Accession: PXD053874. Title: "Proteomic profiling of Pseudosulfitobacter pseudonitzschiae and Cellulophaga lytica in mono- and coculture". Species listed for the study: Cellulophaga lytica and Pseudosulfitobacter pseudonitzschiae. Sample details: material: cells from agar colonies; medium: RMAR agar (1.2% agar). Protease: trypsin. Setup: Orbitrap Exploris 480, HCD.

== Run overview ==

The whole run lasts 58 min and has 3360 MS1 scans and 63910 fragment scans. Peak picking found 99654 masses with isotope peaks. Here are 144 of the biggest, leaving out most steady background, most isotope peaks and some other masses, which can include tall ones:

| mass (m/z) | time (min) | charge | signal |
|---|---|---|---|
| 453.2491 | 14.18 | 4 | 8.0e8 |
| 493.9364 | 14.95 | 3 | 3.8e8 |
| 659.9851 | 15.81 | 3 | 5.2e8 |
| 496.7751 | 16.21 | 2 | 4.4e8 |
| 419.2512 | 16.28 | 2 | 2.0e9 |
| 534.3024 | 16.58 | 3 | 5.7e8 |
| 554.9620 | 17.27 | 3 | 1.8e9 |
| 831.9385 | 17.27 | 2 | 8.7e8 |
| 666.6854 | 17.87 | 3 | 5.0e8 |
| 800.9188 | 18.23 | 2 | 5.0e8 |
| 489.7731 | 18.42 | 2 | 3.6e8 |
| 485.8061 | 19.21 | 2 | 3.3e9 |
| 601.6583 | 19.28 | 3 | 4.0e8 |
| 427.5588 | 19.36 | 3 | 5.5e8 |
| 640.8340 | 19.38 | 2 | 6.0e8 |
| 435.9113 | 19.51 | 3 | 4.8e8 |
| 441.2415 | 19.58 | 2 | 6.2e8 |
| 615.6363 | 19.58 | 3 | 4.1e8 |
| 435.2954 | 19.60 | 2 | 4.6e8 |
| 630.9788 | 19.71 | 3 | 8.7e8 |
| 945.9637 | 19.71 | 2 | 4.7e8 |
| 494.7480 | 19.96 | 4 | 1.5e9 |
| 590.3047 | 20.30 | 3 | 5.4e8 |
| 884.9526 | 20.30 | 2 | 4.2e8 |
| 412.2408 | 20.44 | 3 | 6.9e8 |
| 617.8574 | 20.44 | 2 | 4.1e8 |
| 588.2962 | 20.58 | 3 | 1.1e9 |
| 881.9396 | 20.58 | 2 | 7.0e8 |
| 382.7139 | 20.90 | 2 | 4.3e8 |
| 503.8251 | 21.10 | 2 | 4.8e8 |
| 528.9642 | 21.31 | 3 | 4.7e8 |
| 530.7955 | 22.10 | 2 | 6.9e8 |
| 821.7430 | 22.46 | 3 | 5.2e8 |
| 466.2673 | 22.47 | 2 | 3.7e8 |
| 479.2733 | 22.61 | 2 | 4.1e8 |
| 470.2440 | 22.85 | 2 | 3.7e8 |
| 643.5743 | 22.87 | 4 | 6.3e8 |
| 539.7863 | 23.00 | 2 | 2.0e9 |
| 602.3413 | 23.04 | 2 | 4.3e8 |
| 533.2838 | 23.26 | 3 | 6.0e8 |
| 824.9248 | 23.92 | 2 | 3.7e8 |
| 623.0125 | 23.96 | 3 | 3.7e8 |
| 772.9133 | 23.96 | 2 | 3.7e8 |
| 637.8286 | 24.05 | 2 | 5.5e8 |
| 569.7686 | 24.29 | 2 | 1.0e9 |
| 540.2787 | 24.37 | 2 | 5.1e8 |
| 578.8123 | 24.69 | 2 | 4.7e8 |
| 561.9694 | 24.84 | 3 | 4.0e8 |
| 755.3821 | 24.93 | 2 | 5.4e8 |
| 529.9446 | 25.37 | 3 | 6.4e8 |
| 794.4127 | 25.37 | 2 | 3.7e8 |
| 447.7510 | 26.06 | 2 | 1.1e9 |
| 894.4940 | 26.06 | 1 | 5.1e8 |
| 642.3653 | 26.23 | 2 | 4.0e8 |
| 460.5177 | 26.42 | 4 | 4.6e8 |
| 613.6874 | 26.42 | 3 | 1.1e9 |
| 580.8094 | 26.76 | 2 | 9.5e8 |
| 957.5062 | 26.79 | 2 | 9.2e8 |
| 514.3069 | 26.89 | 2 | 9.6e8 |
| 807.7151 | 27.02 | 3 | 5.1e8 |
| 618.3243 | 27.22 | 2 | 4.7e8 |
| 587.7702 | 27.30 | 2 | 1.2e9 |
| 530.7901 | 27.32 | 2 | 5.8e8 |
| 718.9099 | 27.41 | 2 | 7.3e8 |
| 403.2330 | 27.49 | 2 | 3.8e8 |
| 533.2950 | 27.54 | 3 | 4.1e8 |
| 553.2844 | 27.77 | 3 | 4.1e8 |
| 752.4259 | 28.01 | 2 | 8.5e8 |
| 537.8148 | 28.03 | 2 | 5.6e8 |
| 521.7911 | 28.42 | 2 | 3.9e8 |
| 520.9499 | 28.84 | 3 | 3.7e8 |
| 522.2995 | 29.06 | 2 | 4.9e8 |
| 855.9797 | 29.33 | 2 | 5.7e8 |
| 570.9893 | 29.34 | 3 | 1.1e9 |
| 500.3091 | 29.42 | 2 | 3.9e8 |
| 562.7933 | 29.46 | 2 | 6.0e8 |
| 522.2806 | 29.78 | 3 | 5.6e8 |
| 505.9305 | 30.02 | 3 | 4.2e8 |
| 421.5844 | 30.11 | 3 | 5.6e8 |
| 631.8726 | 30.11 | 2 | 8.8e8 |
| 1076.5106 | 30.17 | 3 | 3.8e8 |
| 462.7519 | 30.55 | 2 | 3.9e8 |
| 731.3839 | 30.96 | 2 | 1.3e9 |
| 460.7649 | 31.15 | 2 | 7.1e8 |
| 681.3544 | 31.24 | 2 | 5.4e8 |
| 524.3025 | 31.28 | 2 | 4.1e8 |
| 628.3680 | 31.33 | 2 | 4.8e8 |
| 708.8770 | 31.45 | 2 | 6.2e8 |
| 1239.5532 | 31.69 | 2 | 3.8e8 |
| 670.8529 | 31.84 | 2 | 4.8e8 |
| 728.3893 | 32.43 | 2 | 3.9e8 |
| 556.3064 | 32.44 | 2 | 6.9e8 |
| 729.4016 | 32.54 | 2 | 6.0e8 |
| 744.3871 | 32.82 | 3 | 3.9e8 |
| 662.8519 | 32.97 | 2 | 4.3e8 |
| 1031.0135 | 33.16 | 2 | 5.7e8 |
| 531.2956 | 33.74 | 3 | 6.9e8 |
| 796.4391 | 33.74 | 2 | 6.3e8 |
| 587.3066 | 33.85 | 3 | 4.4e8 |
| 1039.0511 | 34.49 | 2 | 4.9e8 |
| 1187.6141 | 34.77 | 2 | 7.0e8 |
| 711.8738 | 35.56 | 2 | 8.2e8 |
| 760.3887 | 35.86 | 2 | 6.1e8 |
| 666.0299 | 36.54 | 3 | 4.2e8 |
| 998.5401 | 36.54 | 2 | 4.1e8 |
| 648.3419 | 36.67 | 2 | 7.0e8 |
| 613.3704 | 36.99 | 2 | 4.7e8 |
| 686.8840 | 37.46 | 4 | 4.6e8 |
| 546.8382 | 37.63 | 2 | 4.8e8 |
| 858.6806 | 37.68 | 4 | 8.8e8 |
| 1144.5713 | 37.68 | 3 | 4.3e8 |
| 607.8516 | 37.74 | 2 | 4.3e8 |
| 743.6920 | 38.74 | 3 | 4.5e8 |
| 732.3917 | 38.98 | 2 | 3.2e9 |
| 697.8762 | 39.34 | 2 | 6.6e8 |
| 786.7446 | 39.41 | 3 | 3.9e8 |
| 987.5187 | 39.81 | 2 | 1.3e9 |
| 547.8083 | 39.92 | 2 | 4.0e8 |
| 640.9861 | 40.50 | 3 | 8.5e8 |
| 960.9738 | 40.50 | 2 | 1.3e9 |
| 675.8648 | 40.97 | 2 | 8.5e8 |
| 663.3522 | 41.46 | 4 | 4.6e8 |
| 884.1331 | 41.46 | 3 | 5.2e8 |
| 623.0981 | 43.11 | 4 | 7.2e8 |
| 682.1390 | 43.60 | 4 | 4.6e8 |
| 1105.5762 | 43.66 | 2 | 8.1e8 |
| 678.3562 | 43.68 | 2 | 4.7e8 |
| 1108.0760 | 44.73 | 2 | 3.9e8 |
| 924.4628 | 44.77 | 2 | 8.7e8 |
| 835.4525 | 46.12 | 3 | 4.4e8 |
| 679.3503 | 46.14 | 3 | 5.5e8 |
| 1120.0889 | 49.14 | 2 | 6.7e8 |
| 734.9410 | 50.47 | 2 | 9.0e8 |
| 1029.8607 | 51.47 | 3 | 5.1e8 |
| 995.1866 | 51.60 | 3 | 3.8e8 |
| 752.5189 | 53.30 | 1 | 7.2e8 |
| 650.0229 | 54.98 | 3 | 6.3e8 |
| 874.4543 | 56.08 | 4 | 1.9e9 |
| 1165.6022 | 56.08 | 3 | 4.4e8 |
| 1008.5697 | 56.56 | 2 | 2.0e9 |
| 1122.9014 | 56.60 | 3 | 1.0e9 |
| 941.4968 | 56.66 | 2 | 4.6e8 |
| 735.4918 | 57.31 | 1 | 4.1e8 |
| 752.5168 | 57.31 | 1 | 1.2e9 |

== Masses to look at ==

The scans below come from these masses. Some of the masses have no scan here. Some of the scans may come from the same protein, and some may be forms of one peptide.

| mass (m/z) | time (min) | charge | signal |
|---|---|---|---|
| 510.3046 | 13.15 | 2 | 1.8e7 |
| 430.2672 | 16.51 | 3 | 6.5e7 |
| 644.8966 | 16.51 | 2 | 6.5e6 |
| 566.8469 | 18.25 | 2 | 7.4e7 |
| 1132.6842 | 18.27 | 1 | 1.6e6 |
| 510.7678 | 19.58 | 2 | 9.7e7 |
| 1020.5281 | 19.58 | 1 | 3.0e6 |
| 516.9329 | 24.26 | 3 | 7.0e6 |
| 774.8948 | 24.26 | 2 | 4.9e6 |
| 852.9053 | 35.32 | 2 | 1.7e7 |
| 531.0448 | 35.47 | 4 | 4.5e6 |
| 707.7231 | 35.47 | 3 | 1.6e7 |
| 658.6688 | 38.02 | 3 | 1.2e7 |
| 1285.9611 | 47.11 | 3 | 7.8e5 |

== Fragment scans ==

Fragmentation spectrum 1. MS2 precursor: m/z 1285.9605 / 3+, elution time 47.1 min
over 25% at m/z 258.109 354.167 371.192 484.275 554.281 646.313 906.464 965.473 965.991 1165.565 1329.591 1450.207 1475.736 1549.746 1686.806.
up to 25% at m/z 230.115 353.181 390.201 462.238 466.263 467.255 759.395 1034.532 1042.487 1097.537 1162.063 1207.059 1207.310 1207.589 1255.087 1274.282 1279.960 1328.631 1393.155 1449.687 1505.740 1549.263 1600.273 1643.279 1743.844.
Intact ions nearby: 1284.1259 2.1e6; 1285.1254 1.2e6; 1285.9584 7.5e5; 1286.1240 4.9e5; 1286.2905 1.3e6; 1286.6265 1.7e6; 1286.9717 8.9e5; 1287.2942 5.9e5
Fragment annotation: 390.201 (y3), 646.313 (y6), 906.464 (y8), 1034.532 (y9), 1165.565 (y10), 1475.736 (y13), 965.473 (y17++), 1097.537 (y19++), 1162.063 (y20++), 1255.087 (y21++), 1328.631 (y22++), 1393.155 (y23++), 1449.687 (y24++), 1643.279 (y28++), 1686.806 (y29++), 258.109 (b2), 371.192 (b3), 484.275 (b4), 759.395 (b7), 1549.263 (b26++), 353.181 (b3-H2O), 354.167 (b3-NH3), 466.263 (b4-H2O), 467.255 (b4-NH3), 554.281 (b5-NH3), 230.115 (a2), 1279.960 (p-H2O+++)
Best match: QELLSSTAQLEFWETYPKNDPNVMQFINAANEK (very strong, 99%)

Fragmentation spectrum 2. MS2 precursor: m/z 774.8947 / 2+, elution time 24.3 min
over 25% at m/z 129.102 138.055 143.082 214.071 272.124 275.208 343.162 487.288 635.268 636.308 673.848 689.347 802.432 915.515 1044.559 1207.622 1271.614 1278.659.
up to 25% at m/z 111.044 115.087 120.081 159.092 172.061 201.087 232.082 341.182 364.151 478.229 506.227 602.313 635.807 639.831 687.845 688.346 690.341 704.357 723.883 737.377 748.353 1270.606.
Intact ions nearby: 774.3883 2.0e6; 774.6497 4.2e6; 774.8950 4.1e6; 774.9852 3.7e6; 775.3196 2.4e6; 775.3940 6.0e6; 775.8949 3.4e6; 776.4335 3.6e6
Fragment annotation: 690.341 (b5), 687.845 (b12++), 737.377 (b13++), 120.081 (imm(F)), 159.092 (imm(W)), 688.346 (b12++ isotope)
Best match: FAWERPSKGSEVVG (weak, 55%)

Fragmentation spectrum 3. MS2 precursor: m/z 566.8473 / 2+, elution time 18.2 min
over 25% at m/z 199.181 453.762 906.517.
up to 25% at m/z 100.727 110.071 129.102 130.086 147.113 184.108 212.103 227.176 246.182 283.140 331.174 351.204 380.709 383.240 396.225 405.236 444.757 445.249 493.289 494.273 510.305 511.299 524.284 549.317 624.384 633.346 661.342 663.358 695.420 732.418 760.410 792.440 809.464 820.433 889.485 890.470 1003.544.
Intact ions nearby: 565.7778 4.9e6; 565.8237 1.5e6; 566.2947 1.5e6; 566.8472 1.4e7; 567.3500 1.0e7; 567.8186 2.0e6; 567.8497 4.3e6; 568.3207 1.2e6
Fragment annotation: 147.113 (y1), 246.182 (y2), 383.240 (y3), 511.299 (y4), 624.384 (y5), 695.420 (y6), 809.464 (y7), 405.236 (y7++), 906.517 (y8), 453.762 (y8++), 510.305 (y9++), 227.176 (b2), 129.102 (y1-H2O), 130.086 (y1-NH3), 493.289 (y4-H2O), 494.273 (y4-NH3), 792.440 (y7-NH3), 889.485 (y8-NH3), 445.249 (y8-NH3++), 199.181 (a2), 184.108 (int. PN-CO), 212.103 (int. PN), 283.140 (int. PNA), 396.225 (int. IPNA), 524.284 (int. PNAIQ), 661.342 (int. PNAIQH), 110.071 (imm(H))
Best match: LIPNAIQHVK (very strong, 99%)

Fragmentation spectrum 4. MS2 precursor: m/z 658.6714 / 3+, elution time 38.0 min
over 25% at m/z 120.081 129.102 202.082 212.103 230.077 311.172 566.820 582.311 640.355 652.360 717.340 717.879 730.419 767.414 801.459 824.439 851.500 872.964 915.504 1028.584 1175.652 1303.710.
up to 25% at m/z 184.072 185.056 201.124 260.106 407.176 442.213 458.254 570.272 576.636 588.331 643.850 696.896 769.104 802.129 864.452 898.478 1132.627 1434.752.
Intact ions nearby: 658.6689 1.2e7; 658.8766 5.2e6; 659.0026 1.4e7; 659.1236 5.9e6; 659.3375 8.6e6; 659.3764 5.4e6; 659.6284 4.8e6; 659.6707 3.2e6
Fragment annotation: 730.419 (y6), 801.459 (y7), 915.504 (y8), 458.254 (y8++), 1028.584 (y9), 1175.652 (y10), 588.331 (y10++), 1303.710 (y11), 652.360 (y11++), 1434.752 (y12), 717.879 (y12++), 767.414 (y13++), 824.439 (y14++), 872.964 (y15++), 582.311 (y15+++), 230.077 (b2), 898.478 (y8-NH3), 643.850 (y11-NH3++), 864.452 (y15-NH3++), 202.082 (a2), 212.103 (int. PN), 260.106 (int. MQ), 311.172 (int. PNV), 407.176 (int. MQF), 442.213 (int. PNVM), 570.272 (int. PNVMQ), 717.340 (int. PNVMQF), 120.081 (imm(F))
Best match: NDPNVMQFINAANEKLR (very strong, 99%)

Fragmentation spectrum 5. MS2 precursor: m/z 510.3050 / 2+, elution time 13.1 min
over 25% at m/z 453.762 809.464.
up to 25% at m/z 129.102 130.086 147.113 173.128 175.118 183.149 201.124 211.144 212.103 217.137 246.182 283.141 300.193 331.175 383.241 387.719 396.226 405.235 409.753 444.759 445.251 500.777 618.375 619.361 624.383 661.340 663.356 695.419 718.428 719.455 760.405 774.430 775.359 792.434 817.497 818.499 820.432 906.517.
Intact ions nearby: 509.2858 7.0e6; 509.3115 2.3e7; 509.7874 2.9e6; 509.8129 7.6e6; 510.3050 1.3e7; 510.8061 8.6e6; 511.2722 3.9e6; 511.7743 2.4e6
Compared with scan 3, the neutral mass is about 113.08 Da lighter. The peaks in common include scan 3's y2, y3, y5, y6, y7, y7++, y8 and y8++.
Fragment annotation: 147.113 (y1), 246.182 (y2), 383.241 (y3), 624.383 (y5), 695.419 (y6), 809.464 (y7), 405.235 (y7++), 906.517 (y8), 453.762 (y8++), 211.144 (b2), 396.226 (b4), 774.430 (b7), 387.719 (b7++), 129.102 (y1-H2O), 130.086 (y1-NH3), 792.434 (y7-NH3), 445.251 (y8-NH3++), 619.361 (b6-H2O), 183.149 (a2), 212.103 (int. PN), 283.141 (int. PNA), 661.340 (int. PNAIQH)
Best match: IPNAIQHVK (very strong, 99%)

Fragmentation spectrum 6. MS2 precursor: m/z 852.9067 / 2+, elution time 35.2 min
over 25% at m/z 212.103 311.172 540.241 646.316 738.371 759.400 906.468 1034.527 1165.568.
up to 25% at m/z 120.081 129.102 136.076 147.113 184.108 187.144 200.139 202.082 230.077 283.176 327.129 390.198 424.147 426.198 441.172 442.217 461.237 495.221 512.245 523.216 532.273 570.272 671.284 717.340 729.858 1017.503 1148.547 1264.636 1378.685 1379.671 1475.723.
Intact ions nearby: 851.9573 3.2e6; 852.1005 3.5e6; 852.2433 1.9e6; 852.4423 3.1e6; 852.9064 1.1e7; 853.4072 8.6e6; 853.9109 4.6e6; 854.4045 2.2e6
Relative to scan 4, this peptide measures about 269.19 Da lighter. The peaks in common include scan 4's b2. Moved by the same mass: that scan's y6 to 461.237 (y4 here), y7 to 532.273 (y5 here), y8 to 646.316 (y6 here), y9 to 759.400 (y7 here), y10 to 906.468 (y8 here).
Fragment annotation: 147.113 (y1), 390.198 (y3), 461.237 (y4), 532.273 (y5), 646.316 (y6), 759.400 (y7), 906.468 (y8), 1034.527 (y9), 1165.568 (y10), 1264.636 (y11), 1378.685 (y12), 1475.723 (y13), 738.371 (y13++), 230.077 (b2), 327.129 (b3), 441.172 (b4), 540.241 (b5), 671.284 (b6), 129.102 (y1-H2O), 1017.503 (y9-NH3), 1148.547 (y10-NH3), 729.858 (y13-NH3++), 424.147 (b4-NH3), 523.216 (b5-NH3), 202.082 (a2), 512.245 (a5), 184.108 (int. PN-CO), 212.103 (int. PN), 311.172 (int. PNV), 426.198 (int. DPNV), 570.272 (int. PNVMQ), 717.340 (int. PNVMQF), 120.081 (imm(F))
Best match: NDPNVMQFINAANEK (very strong, 99%)

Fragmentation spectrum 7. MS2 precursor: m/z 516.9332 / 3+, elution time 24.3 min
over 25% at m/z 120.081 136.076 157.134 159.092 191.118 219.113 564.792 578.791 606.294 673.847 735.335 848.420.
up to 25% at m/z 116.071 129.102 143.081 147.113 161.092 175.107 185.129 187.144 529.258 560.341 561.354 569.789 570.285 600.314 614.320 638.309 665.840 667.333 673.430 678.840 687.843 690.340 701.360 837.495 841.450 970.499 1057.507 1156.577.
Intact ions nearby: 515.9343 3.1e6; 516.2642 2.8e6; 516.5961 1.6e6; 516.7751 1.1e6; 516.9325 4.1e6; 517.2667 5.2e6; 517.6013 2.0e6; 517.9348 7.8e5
Fragment annotation: 175.107 (y2), 665.840 (y12++), 701.360 (y13++), 219.113 (b2), 690.340 (b5), 638.309 (b11++), 687.843 (b12++), 529.258 (y6-H2O), 678.840 (b12-H2O++), 191.118 (a2), 120.081 (imm(F)), 159.092 (imm(W))
Best match: FAWERPSKGSEVVG (strong, 90%)

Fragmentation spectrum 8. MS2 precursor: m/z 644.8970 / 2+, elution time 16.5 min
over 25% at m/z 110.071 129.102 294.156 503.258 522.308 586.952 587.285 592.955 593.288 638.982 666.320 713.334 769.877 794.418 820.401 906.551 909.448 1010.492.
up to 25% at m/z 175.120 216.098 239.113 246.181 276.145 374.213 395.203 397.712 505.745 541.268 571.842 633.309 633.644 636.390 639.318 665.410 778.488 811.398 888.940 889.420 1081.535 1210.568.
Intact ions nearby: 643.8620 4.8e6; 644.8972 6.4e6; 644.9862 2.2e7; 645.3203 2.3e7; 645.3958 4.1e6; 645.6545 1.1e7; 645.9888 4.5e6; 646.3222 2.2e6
Compared with scan 5, the neutral mass is about 269.18 Da heavier. Recurring here: scan 5's y2. Moved by the same mass, divided by the ion's charge: that scan's b4 to 665.410 (b6 here), b7++ to 522.308 (b9++ here).
Fragment annotation: 246.181 (y2), 665.410 (b6), 778.488 (b7), 906.551 (b8), 522.308 (b9++), 571.842 (b10++), 129.102 (y1-H2O), 110.071 (imm(H))
Best match: RLIPNAIQHVK (very strong, 99%)
Likely interfering peptide: GVHTLSQEATDKYEQAR, charge 3, m/z 644.99; its peaks: 175.120 (y1), 294.156 (b3), 374.213 (y3), 395.203 (b4), 503.258 (y4), 666.320 (y5), 794.418 (y6), 1010.492 (y8), 1210.568 (y10)

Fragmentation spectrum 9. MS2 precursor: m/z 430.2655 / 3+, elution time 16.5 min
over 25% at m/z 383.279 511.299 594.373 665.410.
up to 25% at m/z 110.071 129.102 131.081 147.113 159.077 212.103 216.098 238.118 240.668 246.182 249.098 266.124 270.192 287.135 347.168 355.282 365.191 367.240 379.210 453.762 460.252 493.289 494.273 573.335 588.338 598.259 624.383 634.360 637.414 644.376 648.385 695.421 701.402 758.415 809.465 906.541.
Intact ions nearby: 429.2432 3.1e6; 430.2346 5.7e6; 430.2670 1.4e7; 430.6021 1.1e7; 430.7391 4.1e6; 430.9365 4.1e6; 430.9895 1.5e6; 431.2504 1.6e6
Relative to scan 3, this peptide measures about 156.09 Da heavier. The peaks in common include scan 3's y1, y2, y4, y5, y6, y7 and y8++. Shifted by that mass: scan 3's b2 to 383.279 (b3 here).
Fragment annotation: 147.113 (y1), 246.182 (y2), 511.299 (y4), 624.383 (y5), 695.421 (y6), 809.465 (y7), 453.762 (y8++), 270.192 (b2), 383.279 (b3), 240.668 (b4++), 594.373 (b5), 665.410 (b6), 129.102 (y1-H2O), 493.289 (y4-H2O), 494.273 (y4-NH3), 648.385 (b6-NH3), 355.282 (a3), 637.414 (a6), 212.103 (int. PN), 266.124 (int. QH), 365.191 (int. QHV), 379.210 (int. IQH), 110.071 (imm(H))
Best match: RLIPNAIQHVK (very strong, 99%)
Likely interfering peptide: TGGALLGDR, charge 2, m/z 430.24; its peaks: 159.077 (b2), 216.098 (b3), 287.135 (b4), 347.168 (y3), 460.252 (y4), 573.335 (y5), 644.376 (y6), 758.415 (y8)

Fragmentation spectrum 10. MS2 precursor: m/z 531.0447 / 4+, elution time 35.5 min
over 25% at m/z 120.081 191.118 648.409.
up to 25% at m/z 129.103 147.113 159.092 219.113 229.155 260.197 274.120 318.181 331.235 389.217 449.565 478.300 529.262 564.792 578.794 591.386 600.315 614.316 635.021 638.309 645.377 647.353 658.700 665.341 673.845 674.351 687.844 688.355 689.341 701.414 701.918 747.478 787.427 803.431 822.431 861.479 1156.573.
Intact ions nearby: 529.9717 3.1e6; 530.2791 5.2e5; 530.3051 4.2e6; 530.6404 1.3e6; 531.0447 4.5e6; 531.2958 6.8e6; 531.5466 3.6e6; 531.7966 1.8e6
Relative to scan 7, the neutral mass is about 572.37 Da heavier. The peaks in common include that scan's b2, b11++ and b12++. Shifted by that mass: that scan's y2 to 747.478 (y7 here).
Fragment annotation: 147.113 (y1), 260.197 (y2), 331.235 (y3), 478.300 (y4), 591.386 (y5), 648.409 (y6), 747.478 (y7), 635.021 (y17+++), 658.700 (y18+++), 219.113 (b2), 638.309 (b11++), 687.844 (b12++), 822.431 (b15++), 129.103 (y1-H2O), 191.118 (a2), 318.181 (int. GLF), 389.217 (int. GLFA), 120.081 (imm(F)), 159.092 (imm(W))
Best match: FAWERPSKGSEVVGLFALK (very strong, 99%)

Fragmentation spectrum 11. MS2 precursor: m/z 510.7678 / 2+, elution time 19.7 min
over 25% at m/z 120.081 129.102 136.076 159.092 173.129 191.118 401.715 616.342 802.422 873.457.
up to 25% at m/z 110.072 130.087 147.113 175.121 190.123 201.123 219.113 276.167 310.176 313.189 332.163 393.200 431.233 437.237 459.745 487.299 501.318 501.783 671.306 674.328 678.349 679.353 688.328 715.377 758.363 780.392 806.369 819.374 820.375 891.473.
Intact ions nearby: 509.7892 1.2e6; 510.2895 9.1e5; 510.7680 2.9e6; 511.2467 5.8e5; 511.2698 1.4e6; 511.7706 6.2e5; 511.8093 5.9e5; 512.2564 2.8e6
Relative to scan 7, the neutral mass is about 528.26 Da lighter. The peaks in common include that scan's b2. Moved by the same mass, divided by the ion's charge: that scan's y12++ to 401.715 (y6++ here), y13++ to 437.237 (y7++ here).
Fragment annotation: 147.113 (y1), 487.299 (y4), 616.342 (y5), 802.422 (y6), 401.715 (y6++), 873.457 (y7), 437.237 (y7++), 219.113 (b2), 129.102 (y1-H2O), 130.087 (y1-NH3), 313.189 (y3-H2O), 393.200 (y6-NH3++), 191.118 (a2), 120.081 (imm(F)), 159.092 (imm(W))
Best match: FAWERPSK (strong, 90%)

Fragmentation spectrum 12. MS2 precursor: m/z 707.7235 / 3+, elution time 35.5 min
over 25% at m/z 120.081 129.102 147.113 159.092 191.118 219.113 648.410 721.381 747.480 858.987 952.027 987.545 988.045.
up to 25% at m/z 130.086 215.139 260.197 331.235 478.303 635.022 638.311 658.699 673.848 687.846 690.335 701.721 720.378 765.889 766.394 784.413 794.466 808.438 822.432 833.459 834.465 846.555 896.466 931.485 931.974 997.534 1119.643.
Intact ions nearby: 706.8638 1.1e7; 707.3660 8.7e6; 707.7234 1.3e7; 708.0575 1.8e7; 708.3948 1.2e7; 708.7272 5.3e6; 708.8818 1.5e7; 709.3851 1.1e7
Same neutral mass as scan 10, in a different charge state and at about the same time. Recurring here: that scan's y1, y2, y3, y4, y6, y7, y17+++ and y18+++.
Fragment annotation: 147.113 (y1), 260.197 (y2), 331.235 (y3), 478.303 (y4), 648.410 (y6), 747.480 (y7), 1119.643 (y11), 794.466 (y15++), 858.987 (y16++), 952.027 (y17++), 635.022 (y17+++), 987.545 (y18++), 658.699 (y18+++), 219.113 (b2), 690.335 (b5), 638.311 (b11++), 687.846 (b12++), 765.889 (b14++), 822.432 (b15++), 931.485 (b17++), 129.102 (y1-H2O), 130.086 (y1-NH3), 191.118 (a2), 701.721 (p-H2O+++), 120.081 (imm(F)), 159.092 (imm(W)), 766.394 (b14++ isotope), 988.045 (y18++ isotope)
Best match: FAWERPSKGSEVVGLFALK (very strong, 99%)

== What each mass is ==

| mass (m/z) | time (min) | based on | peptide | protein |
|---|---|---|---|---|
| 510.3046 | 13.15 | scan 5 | IPNAIQHVK | secD |
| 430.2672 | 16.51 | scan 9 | RLIPNAIQHVK | secD |
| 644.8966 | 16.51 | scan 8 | RLIPNAIQHVK | secD |
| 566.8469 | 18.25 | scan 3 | LIPNAIQHVK | secD |
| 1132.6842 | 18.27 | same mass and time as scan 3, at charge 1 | LIPNAIQHVK | secD |
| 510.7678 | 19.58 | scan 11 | FAWERPSK | secD |
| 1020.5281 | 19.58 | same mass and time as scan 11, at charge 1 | FAWERPSK | secD |
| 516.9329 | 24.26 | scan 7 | FAWERPSKGSEVVG | secD |
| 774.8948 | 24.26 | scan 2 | FAWERPSKGSEVVG (uncertain) | secD, if the peptide is right |
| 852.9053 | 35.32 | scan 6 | NDPNVMQFINAANEK | secD |
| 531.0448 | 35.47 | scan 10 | FAWERPSKGSEVVGLFALK | secD |
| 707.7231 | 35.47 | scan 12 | FAWERPSKGSEVVGLFALK | secD |
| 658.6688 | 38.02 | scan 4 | NDPNVMQFINAANEKLR | secD |
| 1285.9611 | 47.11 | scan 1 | QELLSSTAQLEFWETYPKNDPNVMQFINAANEK | secD |

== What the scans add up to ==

- Scans 1, 3, 4, 5, 6, 7, 8, 9, 10, 11 and 12: 9 peptides of Multifunctional fusion protein (secD, F0RGC4). These scans cover residues 234-268 and 345-374 of its 999 residues. Scan 2 may belong here too.